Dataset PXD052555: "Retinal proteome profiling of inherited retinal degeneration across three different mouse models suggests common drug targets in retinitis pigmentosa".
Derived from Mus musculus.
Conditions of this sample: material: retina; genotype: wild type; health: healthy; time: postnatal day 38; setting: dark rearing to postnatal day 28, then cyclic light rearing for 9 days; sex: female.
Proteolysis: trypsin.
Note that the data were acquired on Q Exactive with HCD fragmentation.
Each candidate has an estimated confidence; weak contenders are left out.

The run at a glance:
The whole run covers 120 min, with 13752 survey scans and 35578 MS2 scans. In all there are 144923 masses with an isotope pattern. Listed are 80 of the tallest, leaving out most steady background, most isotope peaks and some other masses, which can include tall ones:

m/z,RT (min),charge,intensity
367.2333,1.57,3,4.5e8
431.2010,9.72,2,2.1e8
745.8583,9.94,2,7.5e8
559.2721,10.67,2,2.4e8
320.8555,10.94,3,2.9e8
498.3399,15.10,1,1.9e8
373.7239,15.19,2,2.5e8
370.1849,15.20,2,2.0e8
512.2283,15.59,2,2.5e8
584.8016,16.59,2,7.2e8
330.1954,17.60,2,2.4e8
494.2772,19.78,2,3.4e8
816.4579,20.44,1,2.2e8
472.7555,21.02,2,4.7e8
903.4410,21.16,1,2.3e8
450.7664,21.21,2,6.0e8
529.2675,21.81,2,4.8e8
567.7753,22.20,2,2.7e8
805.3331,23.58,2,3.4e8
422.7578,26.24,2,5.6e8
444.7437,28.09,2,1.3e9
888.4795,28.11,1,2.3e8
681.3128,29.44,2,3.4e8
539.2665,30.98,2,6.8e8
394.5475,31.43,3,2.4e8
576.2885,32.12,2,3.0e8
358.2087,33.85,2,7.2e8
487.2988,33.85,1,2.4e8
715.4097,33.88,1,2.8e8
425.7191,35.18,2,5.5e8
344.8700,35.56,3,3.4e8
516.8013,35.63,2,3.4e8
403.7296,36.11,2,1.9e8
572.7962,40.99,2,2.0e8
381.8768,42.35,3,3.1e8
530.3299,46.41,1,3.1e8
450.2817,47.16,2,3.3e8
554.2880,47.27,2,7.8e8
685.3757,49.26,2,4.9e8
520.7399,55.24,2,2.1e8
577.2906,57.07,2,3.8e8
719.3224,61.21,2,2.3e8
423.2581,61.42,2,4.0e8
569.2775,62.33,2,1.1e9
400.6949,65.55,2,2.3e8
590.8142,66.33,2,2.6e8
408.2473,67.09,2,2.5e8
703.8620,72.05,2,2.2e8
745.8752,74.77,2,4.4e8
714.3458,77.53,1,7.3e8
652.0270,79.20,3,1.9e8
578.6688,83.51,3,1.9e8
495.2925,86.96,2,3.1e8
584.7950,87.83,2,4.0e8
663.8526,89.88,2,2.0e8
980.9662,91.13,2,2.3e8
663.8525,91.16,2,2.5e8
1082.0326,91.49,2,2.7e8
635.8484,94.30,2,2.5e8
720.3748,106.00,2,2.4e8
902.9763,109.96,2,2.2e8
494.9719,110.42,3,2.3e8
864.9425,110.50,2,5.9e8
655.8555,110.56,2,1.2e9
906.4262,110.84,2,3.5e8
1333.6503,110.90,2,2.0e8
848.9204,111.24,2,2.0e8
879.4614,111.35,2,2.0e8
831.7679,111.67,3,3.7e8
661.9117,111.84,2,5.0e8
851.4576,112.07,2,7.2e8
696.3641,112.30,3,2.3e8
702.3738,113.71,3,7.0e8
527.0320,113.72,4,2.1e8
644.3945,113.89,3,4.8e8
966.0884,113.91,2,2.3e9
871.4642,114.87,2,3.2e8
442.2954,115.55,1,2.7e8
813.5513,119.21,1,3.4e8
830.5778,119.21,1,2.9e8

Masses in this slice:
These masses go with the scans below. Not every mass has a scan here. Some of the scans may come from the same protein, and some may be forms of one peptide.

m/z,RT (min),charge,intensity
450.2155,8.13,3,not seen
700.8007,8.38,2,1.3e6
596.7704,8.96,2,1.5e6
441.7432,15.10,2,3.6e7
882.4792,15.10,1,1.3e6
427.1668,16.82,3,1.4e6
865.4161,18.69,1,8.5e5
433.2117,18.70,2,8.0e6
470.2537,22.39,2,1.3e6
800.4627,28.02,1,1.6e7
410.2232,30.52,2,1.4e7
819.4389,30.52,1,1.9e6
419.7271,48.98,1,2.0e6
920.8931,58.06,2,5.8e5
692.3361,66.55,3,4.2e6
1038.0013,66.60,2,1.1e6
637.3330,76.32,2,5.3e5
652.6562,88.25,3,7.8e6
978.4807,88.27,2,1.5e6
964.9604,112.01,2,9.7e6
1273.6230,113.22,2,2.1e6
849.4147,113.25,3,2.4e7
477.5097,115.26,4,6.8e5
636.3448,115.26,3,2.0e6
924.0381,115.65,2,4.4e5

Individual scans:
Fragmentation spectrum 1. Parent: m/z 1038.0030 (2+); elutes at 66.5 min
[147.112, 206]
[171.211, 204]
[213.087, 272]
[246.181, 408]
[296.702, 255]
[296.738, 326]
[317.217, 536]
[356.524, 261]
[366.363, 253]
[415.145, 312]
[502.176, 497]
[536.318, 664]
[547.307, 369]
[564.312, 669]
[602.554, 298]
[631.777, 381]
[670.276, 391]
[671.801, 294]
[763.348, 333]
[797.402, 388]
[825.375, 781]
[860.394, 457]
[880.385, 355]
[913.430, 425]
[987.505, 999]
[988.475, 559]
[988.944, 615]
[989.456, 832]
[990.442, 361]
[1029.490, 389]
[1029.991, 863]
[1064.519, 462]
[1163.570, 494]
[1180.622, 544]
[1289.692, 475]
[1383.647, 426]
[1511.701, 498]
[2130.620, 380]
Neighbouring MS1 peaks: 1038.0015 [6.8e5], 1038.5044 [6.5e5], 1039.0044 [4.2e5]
Explained peaks:
mz,ion
147.112,y1 +K
246.181,y2 +V
317.217,y3 +A
547.307,y5 +TE
797.402,y7 +SY
860.394,y15^2
564.312,b5
1163.570,b10
536.318,a5
1029.490,parent-NH3^2
1029.991,parent-NH3^2 M+1
Peptide call: LLEAHEEQNVDSYTEAVK (99%)

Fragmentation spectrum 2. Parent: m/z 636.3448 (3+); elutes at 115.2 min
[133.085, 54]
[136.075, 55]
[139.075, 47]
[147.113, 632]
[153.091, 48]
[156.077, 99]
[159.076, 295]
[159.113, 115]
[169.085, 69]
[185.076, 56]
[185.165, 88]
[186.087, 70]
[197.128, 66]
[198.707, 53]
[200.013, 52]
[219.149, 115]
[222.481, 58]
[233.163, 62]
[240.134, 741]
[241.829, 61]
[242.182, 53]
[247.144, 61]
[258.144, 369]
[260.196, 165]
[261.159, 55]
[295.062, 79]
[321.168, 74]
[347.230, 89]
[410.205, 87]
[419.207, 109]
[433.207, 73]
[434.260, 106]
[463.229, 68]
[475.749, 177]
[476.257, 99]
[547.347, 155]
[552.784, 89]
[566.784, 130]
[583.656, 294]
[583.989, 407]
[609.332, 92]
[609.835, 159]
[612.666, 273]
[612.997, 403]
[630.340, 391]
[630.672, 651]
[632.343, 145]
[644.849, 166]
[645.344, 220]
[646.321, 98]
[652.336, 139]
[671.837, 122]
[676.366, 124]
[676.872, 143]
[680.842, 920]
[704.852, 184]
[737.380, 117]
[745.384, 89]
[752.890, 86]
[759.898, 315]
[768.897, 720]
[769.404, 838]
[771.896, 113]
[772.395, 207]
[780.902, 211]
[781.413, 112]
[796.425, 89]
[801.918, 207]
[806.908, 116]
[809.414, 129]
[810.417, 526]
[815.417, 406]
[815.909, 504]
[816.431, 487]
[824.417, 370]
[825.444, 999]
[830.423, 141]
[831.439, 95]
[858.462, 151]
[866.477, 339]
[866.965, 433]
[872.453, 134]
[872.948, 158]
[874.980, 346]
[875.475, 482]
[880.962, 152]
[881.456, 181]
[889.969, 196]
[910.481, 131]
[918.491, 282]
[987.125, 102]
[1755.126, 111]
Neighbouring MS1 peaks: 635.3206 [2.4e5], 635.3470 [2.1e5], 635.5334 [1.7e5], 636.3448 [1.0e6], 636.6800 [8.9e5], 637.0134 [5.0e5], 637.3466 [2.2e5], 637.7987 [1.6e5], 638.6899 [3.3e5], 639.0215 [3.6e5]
Explained peaks:
mz,ion
147.113,y1 +K
260.196,y2 +L
347.230,y3 +S
434.260,y4 +S
547.347,y5 +L
676.366,y13^2
768.897,y15^2 +GQ
825.444,y16^2 +L
874.980,y17^2 +V
583.656,y17^3
918.491,y18^2 +S
612.666,y18^3
159.076,b2 +AS
258.144,b3 +V
759.898,y15-H2O^2
816.431,y16-H2O^2
240.134,b3-H2O
630.340,parent-H2O^3
630.672,parent-NH3^3
583.989,y17^3 M+1
612.997,y18^3 M+1
676.872,y13^2 M+1
769.404,y15^2 M+1
875.475,y17^2 M+1
Peptide call: ASVLGQLASLPGLDLSSLK + a calcium ion in place of two protons (+37.947 Da) (site open) (90%)

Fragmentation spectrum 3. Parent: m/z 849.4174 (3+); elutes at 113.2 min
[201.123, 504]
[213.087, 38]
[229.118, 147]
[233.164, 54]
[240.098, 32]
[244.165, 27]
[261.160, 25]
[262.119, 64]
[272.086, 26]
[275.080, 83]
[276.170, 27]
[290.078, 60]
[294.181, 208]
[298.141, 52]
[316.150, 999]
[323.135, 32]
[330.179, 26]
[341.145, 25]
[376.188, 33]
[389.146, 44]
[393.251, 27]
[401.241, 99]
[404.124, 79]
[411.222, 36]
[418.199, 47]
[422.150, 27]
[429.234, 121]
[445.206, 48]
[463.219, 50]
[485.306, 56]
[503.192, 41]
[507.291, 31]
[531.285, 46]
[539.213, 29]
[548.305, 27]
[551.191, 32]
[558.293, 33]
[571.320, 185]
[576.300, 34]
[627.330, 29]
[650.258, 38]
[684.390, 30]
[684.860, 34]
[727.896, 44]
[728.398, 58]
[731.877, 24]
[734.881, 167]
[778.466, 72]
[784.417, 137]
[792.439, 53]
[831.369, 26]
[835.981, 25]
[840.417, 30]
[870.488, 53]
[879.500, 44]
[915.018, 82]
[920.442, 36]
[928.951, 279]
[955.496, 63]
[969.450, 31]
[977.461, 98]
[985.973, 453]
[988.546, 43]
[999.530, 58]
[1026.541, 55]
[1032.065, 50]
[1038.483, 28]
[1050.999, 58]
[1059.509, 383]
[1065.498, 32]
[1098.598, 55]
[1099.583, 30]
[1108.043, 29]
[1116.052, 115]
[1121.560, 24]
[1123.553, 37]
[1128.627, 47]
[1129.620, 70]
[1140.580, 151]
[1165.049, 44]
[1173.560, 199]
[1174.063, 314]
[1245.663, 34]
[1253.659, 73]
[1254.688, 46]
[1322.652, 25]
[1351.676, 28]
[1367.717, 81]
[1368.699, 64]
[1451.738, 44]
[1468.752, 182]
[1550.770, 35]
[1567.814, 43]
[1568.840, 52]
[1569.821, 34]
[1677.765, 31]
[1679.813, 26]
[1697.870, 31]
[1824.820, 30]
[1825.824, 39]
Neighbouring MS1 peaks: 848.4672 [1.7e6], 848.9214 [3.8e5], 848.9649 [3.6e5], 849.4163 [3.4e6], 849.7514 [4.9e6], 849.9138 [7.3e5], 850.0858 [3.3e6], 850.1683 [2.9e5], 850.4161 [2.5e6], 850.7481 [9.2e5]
Explained peaks:
mz,ion
294.181,y2 +FK
393.251,y3 +V
507.291,y4 +N
792.439,y6 +RE
955.496,y7 +Y
1026.541,y8 +A
1140.580,y9 +N
1253.659,y10 +L
627.330,y10^2
1367.717,y11 +N
1468.752,y12 +T
734.881,y12^2
1567.814,y13 +V
784.417,y13^2
928.951,y15^2 +C(cam)E
985.973,y16^2 +N
1059.509,y17^2 +F
1116.052,y18^2 +L
1173.560,y19^2 +D
201.123,b2 +SL
316.150,b3 +D
429.234,b4 +L
576.300,b5 +F
276.170,y2-H2O
1123.553,y9-NH3
1451.738,y12-NH3
1679.813,y14-NH3
840.417,y14-NH3^2
920.442,y15-NH3^2
977.461,y16-NH3^2
1050.999,y17-NH3^2
1165.049,y19-NH3^2
298.141,b3-H2O
411.222,b4-H2O
558.293,b5-H2O
401.241,a4
548.305,a5
229.118,internal LD
233.164,internal LF-CO
261.160,internal LF
262.119,internal FN
275.080,internal NC(cam)
290.078,internal C(cam)E
376.188,internal DLF
389.146,internal C(cam)EV
404.124,internal NC(cam)E
422.150,internal FNC(cam)
503.192,internal NC(cam)EV
551.191,internal FNC(cam)E
1174.063,y19^2 M+1
Peptide call: SLDLFNC(cam)EVTNLNAYRENVFK (99%)

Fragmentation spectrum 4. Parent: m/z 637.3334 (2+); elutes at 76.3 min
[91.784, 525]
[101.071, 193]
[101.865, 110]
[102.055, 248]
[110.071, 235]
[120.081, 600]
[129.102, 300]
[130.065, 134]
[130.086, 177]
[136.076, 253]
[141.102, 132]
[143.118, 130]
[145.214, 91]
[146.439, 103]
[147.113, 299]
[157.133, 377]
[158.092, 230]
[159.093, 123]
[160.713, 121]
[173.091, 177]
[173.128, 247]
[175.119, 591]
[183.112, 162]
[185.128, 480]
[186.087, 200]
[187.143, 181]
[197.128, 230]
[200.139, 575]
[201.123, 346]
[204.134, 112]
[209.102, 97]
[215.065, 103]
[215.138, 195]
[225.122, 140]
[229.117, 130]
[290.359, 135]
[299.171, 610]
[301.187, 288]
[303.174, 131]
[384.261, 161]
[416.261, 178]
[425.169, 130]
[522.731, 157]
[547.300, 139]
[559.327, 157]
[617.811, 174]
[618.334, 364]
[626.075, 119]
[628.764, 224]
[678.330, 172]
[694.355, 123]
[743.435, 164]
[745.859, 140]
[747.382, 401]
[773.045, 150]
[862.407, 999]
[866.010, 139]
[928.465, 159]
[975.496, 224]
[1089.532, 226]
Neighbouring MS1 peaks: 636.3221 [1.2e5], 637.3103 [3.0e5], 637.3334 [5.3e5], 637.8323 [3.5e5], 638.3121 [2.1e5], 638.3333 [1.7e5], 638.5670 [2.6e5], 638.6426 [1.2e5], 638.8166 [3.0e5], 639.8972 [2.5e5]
Explained peaks:
mz,ion
175.119,y1 +R
303.174,y2 +Q
416.261,y3 +L
547.300,y4 +M
618.334,y5 +A
747.382,y6 +E
862.407,y7 +D
975.496,y8 +I
1089.532,y9 +N
185.128,b2 +LA
299.171,b3 +N
158.092,y1-NH3
157.133,a2
101.071,Imm-Q
102.055,Imm-E
Peptide call: LANIDEAMLQR (99%)

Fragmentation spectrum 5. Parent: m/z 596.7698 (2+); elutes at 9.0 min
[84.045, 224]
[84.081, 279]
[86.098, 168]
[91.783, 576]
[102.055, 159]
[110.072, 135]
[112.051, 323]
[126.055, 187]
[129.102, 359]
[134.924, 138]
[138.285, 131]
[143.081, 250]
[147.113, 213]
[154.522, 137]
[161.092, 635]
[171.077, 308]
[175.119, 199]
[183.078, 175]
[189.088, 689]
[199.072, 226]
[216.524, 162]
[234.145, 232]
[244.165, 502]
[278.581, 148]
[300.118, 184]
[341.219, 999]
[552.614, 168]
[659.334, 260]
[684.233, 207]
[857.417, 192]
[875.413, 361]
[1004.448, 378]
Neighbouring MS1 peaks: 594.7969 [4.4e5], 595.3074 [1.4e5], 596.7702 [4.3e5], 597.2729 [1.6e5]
Explained peaks:
mz,ion
147.113,y1 +K
244.165,y2 +P
341.219,y3 +P
659.334,y7
875.413,y9 +DT
1004.448,y10 +E
189.088,b2 +TS
129.102,y1-H2O
171.077,b2-H2O
300.118,b3-H2O
161.092,a2
84.045,Imm-E-H2O
84.081,Imm-K-NH3
102.055,Imm-E
Peptide call: TSEDTSSGSPPK (99%)

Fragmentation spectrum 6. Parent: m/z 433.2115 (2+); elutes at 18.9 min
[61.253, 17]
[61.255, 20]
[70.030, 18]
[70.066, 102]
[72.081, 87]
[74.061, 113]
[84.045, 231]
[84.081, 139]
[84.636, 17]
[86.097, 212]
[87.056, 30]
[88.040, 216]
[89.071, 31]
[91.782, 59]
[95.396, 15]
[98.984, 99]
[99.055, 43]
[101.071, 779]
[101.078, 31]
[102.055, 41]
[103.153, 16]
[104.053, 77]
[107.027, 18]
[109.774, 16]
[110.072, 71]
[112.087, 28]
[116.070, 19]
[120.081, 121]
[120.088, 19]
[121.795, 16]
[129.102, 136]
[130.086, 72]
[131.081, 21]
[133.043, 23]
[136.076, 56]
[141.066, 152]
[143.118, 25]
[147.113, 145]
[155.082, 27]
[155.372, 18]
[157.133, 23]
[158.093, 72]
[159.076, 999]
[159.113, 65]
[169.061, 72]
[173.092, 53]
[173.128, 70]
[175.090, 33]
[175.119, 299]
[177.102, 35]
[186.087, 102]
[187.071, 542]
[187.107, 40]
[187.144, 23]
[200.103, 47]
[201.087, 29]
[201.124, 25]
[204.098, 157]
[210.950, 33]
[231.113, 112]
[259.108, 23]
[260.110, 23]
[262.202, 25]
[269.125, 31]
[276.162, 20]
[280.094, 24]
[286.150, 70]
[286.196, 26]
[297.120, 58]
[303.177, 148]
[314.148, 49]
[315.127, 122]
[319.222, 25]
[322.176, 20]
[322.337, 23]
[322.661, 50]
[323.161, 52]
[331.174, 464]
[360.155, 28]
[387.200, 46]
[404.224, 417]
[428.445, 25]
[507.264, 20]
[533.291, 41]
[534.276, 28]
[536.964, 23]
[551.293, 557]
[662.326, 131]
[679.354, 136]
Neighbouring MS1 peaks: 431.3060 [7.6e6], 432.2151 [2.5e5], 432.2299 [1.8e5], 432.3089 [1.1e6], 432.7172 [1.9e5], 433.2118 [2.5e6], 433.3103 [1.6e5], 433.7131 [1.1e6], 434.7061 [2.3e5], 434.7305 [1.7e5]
Explained peaks:
mz,ion
175.119,y1 +R
303.177,y2 +Q
404.224,y3 +T
551.293,y4 +F
679.354,y5 +Q
187.071,b2 +DA
315.127,b3 +Q
158.093,y1-NH3
286.150,y2-NH3
387.200,y3-NH3
662.326,y5-NH3
331.174,y5-H2O^2
169.061,b2-H2O
297.120,b3-H2O
88.040,a1
159.076,a2
200.103,internal AQ
74.061,Imm-T
84.045,Imm-Q-NH3
101.071,Imm-Q
112.087,Imm-R-NH3
120.081,Imm-F
Peptide call: DAQFTQR (99%)

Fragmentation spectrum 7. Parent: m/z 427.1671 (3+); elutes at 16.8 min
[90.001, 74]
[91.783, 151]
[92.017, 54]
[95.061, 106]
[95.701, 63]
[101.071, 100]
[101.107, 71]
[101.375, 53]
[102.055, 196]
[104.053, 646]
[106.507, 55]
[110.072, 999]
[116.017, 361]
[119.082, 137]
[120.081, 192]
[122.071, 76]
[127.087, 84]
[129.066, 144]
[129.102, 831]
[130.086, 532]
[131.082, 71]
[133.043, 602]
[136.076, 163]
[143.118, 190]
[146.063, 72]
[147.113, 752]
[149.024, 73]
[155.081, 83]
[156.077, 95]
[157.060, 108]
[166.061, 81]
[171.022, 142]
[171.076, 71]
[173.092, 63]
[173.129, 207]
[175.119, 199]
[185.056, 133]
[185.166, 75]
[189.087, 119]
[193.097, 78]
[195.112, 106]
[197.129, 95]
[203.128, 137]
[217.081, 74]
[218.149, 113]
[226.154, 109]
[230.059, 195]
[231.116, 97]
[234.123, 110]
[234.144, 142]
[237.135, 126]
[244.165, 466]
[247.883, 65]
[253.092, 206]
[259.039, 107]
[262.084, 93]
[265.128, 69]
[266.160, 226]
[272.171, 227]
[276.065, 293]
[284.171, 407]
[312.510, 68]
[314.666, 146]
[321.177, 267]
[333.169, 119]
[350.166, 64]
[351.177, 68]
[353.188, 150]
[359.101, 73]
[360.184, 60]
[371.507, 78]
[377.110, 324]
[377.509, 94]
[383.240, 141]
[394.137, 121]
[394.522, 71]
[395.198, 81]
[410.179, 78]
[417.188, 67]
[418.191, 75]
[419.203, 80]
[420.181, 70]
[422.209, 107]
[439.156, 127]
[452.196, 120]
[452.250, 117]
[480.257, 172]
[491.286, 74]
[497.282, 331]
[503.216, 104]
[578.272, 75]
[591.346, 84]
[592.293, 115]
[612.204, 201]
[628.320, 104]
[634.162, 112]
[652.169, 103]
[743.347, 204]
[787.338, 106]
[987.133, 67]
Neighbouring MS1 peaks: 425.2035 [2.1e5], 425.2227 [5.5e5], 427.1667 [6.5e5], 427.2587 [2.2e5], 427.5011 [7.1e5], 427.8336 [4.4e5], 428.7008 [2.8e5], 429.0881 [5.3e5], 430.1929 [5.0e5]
Explained peaks:
mz,ion
147.113,y1 +K
284.171,y2 +H
383.240,y3 +V
497.282,y4 +N
628.320,y5 +M
314.666,y5^2
743.347,y6 +D
452.196,y7^2 +C(cam)
276.065,b2 +C(cam)D
377.110,b3 +T
652.169,b5 +C(cam)D
129.102,y1-H2O
130.086,y1-NH3
266.160,y2-H2O
480.257,y4-NH3
359.101,b3-H2O
634.162,b5-H2O
133.043,a1
351.177,internal NVH
101.107,Imm-K
104.053,Imm-M
110.072,Imm-H
Peptide call: C(cam)DTC(cam)DMNVHK (99%)

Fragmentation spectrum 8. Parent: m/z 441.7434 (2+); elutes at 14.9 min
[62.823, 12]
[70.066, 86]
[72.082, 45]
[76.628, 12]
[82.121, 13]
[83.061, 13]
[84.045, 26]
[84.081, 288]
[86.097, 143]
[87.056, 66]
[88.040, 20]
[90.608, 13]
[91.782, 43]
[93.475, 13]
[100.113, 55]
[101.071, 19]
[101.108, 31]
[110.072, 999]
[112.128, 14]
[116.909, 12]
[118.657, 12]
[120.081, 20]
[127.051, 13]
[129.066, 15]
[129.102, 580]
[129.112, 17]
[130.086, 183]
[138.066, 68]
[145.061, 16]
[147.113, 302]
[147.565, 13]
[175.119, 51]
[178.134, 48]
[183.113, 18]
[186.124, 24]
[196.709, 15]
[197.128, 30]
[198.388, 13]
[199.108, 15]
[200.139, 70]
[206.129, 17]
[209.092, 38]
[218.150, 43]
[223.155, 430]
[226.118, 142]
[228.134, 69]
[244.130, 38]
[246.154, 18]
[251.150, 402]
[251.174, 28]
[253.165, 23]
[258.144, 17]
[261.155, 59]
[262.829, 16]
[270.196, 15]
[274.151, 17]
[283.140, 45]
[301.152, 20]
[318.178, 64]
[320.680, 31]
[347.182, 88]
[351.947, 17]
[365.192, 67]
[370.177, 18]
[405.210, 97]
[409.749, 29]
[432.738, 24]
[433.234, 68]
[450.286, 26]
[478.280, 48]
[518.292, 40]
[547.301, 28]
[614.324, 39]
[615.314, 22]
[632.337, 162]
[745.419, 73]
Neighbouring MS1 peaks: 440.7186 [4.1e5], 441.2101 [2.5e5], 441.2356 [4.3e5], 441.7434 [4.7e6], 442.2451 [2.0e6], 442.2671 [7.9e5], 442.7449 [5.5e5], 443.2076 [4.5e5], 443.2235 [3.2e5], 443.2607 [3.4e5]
Explained peaks:
mz,ion
147.113,y1 +K
261.155,y2 +N
318.178,y3 +G
405.210,y4 +S
518.292,y5 +L
632.337,y6 +N
745.419,y7 +L
251.150,b2 +HL
365.192,b3 +N
478.280,b4 +L
129.102,y1-H2O
130.086,y1-NH3
244.130,y2-NH3
301.152,y3-NH3
614.324,y6-H2O
615.314,y6-NH3
347.182,b3-H2O
547.301,b5-H2O
274.151,b5-H2O^2
223.155,a2
432.738,parent-H2O^2
433.234,parent-NH3^2
127.051,internal SG-H2O
145.061,internal SG
200.139,internal LN-CO
228.134,internal LN
258.144,internal LSG
84.081,Imm-K-NH3
86.097,Imm-L/I
87.056,Imm-N
101.108,Imm-K
110.072,Imm-H
Peptide call: HLNLSGNK (99%)

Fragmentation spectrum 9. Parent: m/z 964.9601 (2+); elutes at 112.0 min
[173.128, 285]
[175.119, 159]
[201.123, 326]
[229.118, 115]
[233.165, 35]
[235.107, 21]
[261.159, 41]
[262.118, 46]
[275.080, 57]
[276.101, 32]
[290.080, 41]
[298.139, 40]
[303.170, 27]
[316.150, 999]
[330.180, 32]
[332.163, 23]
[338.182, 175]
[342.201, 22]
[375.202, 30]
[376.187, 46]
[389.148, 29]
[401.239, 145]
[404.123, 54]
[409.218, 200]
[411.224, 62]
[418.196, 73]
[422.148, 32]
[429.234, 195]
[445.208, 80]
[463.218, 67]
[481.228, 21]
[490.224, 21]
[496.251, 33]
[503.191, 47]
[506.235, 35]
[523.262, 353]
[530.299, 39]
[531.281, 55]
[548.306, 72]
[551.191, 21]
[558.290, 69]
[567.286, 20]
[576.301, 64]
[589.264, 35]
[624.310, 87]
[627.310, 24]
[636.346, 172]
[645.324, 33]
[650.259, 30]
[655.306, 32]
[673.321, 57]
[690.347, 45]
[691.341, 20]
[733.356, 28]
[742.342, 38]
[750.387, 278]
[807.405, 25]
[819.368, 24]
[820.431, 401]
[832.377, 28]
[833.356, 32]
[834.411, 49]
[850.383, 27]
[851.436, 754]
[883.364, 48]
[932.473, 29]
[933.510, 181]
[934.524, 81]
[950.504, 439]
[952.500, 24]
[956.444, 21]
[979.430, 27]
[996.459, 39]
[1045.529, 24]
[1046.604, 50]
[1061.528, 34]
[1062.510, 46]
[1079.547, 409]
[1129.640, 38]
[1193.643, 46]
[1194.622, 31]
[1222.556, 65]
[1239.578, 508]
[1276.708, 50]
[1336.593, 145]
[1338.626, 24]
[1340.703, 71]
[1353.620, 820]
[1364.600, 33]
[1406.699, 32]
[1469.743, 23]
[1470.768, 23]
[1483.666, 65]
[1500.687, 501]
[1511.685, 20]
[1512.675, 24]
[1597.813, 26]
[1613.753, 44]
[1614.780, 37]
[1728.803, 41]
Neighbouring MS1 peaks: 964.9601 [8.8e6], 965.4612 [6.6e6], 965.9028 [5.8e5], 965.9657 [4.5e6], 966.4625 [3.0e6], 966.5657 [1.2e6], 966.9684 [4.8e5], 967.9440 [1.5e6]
Compared with scan 3, the neutral mass is about 617.32 Da lighter. Shared peaks include that scan's b2, b3, b4 and b5. Shifted by that mass: scan 3's y6 to 175.119 (y1 here), y8 to 409.218 (y3 here), y9 to 523.262 (y4 here), y10 to 636.346 (y5 here), y11 to 750.387 (y6 here).
Explained peaks:
mz,ion
175.119,y1 +R
338.182,y2 +Y
409.218,y3 +A
523.262,y4 +N
636.346,y5 +L
750.387,y6 +N
851.436,y7 +T
950.504,y8 +V
1079.547,y9 +E
1239.578,y10 +C(cam)
1353.620,y11 +N
1500.687,y12 +F
1728.803,y14 +DL
201.123,b2 +SL
316.150,b3 +D
429.234,b4 +L
576.301,b5 +F
690.347,b6 +N
850.383,b7 +C(cam)
506.235,y4-NH3
733.356,y6-NH3
834.411,y7-NH3
1061.528,y9-H2O
1222.556,y10-NH3
1336.593,y11-NH3
1483.666,y12-NH3
742.342,y12-NH3^2
298.139,b3-H2O
411.224,b4-H2O
558.290,b5-H2O
673.321,b6-NH3
833.356,b7-NH3
173.128,a2
401.239,a4
548.306,a5
956.444,parent-NH3^2
229.118,internal LD
233.165,internal LF-CO
235.107,internal AY
261.159,internal LF
262.118,internal FN
275.080,internal NC(cam)
290.080,internal C(cam)E
342.201,internal LDL
375.202,internal LFN
376.187,internal DLF
389.148,internal C(cam)EV
404.123,internal NC(cam)E
422.148,internal FNC(cam)
503.191,internal NC(cam)EV
551.191,internal FNC(cam)E
Peptide call: SLDLFNC(cam)EVTNLNAYR (99%)
Probable second peptide in the scan: LAM(ox)QEFM(ox)ILPVGASSFR/2 at m/z 964.98, with b3 332.163, y4 496.251, y5 567.286, b5 589.264, y6 624.310, y8 820.431, b7 883.364, y9 933.510, y10 1046.604, y12 1340.703, y13 1469.743

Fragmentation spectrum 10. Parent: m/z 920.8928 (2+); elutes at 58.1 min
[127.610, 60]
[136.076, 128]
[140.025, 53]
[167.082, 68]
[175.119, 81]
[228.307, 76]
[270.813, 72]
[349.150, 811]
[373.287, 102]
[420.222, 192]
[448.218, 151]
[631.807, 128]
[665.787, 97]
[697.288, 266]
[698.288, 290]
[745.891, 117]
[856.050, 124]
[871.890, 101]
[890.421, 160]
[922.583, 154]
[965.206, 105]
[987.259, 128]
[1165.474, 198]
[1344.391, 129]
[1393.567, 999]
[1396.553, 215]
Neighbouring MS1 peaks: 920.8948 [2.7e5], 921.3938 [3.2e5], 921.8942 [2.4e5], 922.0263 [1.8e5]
Explained peaks:
mz,ion
175.119,y1 +R
890.421,y8
1165.474,y10 +C(cam)D
1393.567,y12 +PM
697.288,y12^2
349.150,b3 +YGQ
448.218,b4 +V
420.222,a4
136.076,Imm-Y
Peptide call: YGQVPMC(cam)DAGEQC(cam)AVR (90%)

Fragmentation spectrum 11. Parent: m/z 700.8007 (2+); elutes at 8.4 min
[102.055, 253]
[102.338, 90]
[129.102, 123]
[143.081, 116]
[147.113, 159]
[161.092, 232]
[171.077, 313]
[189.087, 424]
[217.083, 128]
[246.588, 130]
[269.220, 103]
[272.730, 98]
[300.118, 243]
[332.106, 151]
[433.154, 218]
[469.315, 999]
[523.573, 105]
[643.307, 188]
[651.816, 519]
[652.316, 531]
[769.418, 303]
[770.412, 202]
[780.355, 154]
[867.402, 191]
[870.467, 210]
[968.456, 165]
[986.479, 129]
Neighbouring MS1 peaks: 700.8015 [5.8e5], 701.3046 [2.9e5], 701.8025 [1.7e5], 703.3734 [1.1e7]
Against scan 5, the neutral mass is about 208.06 Da heavier. Shared peaks include that scan's b2 and y1. Moved by the same mass: that scan's y7 to 867.402 (y8 here).
Explained peaks:
mz,ion
147.113,y1 +K
469.315,y4 +PPK
780.355,y7 +SGS(ph)
867.402,y8 +S
968.456,y9 +T
189.087,b2 +TS
433.154,b4 +ED
129.102,y1-H2O
769.418,y8-H3PO4
870.467,y9-H3PO4
171.077,b2-H2O
300.118,b3-H2O
161.092,a2
651.816,parent-H3PO4^2
217.083,internal SE
102.055,Imm-E
652.316,parent-H3PO4^2 M+1
Peptide call: TSEDTSSGS(ph)PPKK (85%) or TSEDTSS(ph)GSPPKK (10%)
The doubt is over which residue is modified.

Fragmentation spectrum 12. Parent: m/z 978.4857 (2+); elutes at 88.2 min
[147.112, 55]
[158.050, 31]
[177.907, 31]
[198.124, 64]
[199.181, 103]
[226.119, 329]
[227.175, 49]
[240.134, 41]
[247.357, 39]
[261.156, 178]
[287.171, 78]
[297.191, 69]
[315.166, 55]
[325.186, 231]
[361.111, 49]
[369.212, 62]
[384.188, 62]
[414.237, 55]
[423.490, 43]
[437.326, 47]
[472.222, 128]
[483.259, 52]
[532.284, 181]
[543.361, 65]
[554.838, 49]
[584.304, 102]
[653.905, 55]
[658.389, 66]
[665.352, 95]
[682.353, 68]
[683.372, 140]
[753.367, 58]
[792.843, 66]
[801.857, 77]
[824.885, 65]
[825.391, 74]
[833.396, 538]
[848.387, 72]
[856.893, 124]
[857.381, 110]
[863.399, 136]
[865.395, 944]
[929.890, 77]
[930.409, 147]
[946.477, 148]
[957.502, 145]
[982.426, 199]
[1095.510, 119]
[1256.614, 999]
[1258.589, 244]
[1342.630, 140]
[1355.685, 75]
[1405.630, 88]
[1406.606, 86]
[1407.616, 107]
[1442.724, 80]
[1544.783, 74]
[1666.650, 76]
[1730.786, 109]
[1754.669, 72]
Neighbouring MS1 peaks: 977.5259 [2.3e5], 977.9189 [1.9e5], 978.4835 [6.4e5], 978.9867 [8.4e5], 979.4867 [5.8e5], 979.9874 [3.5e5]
Explained peaks:
mz,ion
147.112,y1 +K
261.156,y2 +N
532.284,y4 +RD
982.426,y8
1095.510,y9 +L
1258.589,y10 +Y
1405.630,y11 +M(ox)
865.395,y14^2 +PQV
227.175,b2 +LL
833.396,y14-CH4SO^2
856.893,y14-NH3^2
957.502,b8-NH3
199.181,a2
946.477,parent-CH4SO^2
325.186,internal PQV
472.222,internal PQVM(ox)
Peptide call: LLPQVM(ox)YLDGYDRDNK (90%)

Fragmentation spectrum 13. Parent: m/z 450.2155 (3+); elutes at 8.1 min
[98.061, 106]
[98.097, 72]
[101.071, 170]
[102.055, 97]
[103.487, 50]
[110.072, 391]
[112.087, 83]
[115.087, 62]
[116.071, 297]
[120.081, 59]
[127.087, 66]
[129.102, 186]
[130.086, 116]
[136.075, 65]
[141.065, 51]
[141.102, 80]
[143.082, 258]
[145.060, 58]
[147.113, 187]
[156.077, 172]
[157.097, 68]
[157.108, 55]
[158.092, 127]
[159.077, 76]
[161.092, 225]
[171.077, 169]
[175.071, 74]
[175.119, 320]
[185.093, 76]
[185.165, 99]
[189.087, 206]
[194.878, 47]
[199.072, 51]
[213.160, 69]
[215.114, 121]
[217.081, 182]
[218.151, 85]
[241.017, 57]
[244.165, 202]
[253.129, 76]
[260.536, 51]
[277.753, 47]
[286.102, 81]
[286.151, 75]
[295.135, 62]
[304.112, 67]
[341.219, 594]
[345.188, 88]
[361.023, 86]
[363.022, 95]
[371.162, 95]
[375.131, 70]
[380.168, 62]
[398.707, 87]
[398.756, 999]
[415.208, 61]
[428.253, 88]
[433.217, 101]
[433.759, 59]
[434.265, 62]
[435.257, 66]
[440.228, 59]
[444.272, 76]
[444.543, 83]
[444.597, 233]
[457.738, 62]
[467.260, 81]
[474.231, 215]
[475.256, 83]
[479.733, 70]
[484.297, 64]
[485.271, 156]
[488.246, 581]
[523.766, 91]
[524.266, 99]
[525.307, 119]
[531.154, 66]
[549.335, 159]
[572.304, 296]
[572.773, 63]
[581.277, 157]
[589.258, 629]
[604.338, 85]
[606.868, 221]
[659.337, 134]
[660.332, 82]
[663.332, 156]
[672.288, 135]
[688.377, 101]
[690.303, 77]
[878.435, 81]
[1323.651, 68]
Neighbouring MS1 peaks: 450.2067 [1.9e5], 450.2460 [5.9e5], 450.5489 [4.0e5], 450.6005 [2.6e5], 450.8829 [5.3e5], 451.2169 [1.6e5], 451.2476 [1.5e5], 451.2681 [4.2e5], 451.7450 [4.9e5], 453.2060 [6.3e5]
Relative to scan 5, the neutral mass is about 156.10 Da heavier. The peaks in common include that scan's y1, y2, y3 and y7. Moved by the same mass: scan 5's b2 to 345.188 (b3 here).
Explained peaks:
mz,ion
147.113,y1 +K
244.165,y2 +P
341.219,y3 +P
428.253,y4 +S
485.271,y5 +G
572.304,y6 +S
659.337,y7 +S
345.188,b3 +RTS
474.231,b4 +E
589.258,b5 +D
295.135,b5^2
690.303,b6 +T
129.102,y1-H2O
130.086,y1-NH3
467.260,y5-H2O
672.288,b6-H2O
380.168,b7-H2O^2
444.543,parent-NH3^3
286.102,internal DTS-H2O
304.112,internal DTS
102.055,Imm-E
112.087,Imm-R-NH3
Peptide call: RTSEDTSSGSPPK (99%)

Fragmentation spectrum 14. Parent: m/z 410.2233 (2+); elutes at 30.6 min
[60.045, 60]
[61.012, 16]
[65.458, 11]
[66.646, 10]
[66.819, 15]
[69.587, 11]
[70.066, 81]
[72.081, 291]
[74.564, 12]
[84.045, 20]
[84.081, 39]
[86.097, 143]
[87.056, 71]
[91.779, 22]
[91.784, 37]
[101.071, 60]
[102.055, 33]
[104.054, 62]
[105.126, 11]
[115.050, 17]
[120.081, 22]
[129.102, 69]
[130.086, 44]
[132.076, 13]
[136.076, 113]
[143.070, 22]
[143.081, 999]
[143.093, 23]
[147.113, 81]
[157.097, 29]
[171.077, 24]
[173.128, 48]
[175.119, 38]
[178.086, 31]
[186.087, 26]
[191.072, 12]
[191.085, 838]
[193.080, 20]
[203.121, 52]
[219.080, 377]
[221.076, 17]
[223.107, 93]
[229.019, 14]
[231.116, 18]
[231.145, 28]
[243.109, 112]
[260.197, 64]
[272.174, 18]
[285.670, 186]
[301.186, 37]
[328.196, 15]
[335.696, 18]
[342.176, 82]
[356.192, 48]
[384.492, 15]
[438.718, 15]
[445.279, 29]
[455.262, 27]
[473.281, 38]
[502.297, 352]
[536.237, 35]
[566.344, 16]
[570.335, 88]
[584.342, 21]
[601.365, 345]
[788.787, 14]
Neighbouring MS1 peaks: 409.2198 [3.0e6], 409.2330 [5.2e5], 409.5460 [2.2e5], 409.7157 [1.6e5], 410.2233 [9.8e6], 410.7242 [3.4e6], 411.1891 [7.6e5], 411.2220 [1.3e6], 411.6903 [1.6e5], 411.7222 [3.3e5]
Explained peaks:
mz,ion
147.113,y1 +K
260.197,y2 +L
445.279,y4 +GQ
502.297,y5 +G
601.365,y6 +V
301.186,y6^2
219.080,b2 +SM
129.102,y1-H2O
130.086,y1-NH3
584.342,y6-NH3
60.045,a1
191.085,a2
87.056,internal GG-CO
115.050,internal GG
157.097,internal VG
186.087,internal GQ
203.121,internal MV-CO
231.116,internal MV
243.109,internal GGQ
342.176,internal VGGQ
356.192,internal GGQL
72.081,Imm-V
84.045,Imm-Q-NH3
84.081,Imm-K-NH3
86.097,Imm-L/I
101.071,Imm-Q
104.054,Imm-M
Peptide call: SMVGGQLK (98%)

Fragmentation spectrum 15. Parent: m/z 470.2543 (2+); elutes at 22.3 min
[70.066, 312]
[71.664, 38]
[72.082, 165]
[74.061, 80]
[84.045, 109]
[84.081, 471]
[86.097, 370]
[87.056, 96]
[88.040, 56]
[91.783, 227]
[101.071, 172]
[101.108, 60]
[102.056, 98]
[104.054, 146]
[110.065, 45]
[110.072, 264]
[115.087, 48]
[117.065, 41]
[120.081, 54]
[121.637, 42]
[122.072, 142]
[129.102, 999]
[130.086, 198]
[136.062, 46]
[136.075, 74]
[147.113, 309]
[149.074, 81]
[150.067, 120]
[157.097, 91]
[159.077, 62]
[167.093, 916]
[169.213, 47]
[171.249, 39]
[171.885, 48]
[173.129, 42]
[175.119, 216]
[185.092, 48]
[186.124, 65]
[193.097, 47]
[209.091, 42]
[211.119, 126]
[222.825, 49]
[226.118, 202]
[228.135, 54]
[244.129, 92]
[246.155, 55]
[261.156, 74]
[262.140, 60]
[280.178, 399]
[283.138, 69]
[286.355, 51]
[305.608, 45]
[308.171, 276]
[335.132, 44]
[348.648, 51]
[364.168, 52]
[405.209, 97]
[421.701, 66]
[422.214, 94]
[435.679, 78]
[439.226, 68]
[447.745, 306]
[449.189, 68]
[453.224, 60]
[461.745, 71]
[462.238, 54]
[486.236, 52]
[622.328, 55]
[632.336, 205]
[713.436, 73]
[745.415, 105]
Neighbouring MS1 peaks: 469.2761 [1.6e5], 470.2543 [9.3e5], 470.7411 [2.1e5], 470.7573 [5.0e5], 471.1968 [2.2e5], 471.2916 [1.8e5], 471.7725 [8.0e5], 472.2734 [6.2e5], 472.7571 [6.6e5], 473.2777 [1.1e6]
Explained peaks:
mz,ion
147.113,y1 +K
261.156,y2 +N
405.209,y4 +SG
632.336,y6 +NL
745.415,y7 +L
308.171,b2 +H(cam)L
422.214,b3 +N
622.328,b5 +LS
129.102,y1-H2O
130.086,y1-NH3
244.129,y2-NH3
167.093,a1
280.178,a2
461.745,parent-NH3^2
84.081,Imm-K-NH3
86.097,Imm-L/I
87.056,Imm-N
101.108,Imm-K
110.072,Imm-H
Peptide call: H(cam)LNLSGNK (50%) or (cam)-HLNLSGNK (40%)
The doubt is over which residue is modified.

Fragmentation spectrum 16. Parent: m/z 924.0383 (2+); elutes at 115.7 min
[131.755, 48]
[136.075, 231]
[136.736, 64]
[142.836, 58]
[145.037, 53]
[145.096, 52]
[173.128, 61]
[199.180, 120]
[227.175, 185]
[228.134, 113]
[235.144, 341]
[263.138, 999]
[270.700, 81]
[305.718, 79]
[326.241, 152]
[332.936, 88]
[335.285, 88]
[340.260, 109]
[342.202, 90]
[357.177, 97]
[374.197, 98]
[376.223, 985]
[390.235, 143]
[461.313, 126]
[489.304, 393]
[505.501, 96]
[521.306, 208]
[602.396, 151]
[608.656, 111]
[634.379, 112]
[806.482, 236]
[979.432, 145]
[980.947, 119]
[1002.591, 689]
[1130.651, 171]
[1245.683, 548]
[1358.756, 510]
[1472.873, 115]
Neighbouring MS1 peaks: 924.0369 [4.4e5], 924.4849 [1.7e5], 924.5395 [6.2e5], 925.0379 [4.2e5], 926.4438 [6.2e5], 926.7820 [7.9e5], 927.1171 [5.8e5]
Explained peaks:
mz,ion
521.306,y4
806.482,y7 +TAL
1002.591,y9 +PV
1130.651,y10 +Q
1245.683,y11 +D
1358.756,y12 +L
263.138,b2 +VY
376.223,b3 +I
489.304,b4 +I
602.396,b5 +L
390.235,y3-NH3
235.144,a2
461.313,a4
199.180,internal II-CO
227.175,internal II
228.134,internal LN
340.260,internal IIL
342.202,internal ILD
357.177,internal LDQ
136.075,Imm-Y
Peptide call: VYIILDQPVTALNLFK (99%)

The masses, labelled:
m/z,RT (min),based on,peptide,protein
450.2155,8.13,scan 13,RTSEDTSSGSPPK,Api5
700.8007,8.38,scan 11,TSEDTSSGS(ph)PPKK (site uncertain),Api5
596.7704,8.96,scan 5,TSEDTSSGSPPK,Api5
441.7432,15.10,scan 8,HLNLSGNK,Anp32a (or a close relative)
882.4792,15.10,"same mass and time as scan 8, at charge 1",HLNLSGNK,Anp32a (or a close relative)
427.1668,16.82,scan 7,C(cam)DTC(cam)DMNVHK,Prkca
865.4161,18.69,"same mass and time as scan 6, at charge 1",DAQFTQR,Cplx3
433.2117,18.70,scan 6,DAQFTQR,Cplx3
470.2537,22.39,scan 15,H(cam)LNLSGNK (site uncertain),Anp32a (or a close relative)
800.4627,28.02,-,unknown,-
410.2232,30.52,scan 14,SMVGGQLK,Cplx3
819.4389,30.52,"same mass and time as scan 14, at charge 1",SMVGGQLK,Cplx3
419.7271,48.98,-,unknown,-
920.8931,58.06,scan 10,YGQVPMC(cam)DAGEQC(cam)AVR,Cartpt (or a close relative)
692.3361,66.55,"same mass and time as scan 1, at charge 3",LLEAHEEQNVDSYTEAVK,Napa
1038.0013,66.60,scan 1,LLEAHEEQNVDSYTEAVK,Napa
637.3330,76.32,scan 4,LANIDEAMLQR,Rars1
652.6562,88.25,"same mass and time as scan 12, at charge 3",LLPQVM(ox)YLDGYDRDNK,Anp32a
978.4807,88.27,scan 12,LLPQVM(ox)YLDGYDRDNK,Anp32a
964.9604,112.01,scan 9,SLDLFNC(cam)EVTNLNAYR,Anp32a
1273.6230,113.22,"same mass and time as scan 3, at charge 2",SLDLFNC(cam)EVTNLNAYRENVFK,Anp32a
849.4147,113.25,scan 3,SLDLFNC(cam)EVTNLNAYRENVFK,Anp32a
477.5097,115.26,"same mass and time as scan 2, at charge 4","ASVLGQLASLPGLDLSSLK, carrying a calcium ion in place of two protons (+37.947 Da) at an undetermined site",Cplx3
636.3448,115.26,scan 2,"ASVLGQLASLPGLDLSSLK and a calcium ion in place of two protons (+37.947 Da), position not fixed by the fragments",Cplx3
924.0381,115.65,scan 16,VYIILDQPVTALNLFK,Ttc8

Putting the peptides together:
- Scans 2, 6 and 14: 3 peptides of Complexin-3 (Cplx3, Q8R1B5). These scans cover residues 7-14, 59-65 and 120-138 of its 158 residues.
- Scans 3, 8, 9, 12 and 15: 4 peptides of Acidic leucine-rich nuclear phosphoprotein 32 family member A (Anp32a, O35381). These scans cover residues 92-99 and 117-153 of its 247 residues. 1 of the peptides could also come from a close relative.
- Scans 5, 11 and 13: 3 peptides of Apoptosis inhibitor 5 (Api5, O35841). These scans cover residues 455-468 of its 504 residues.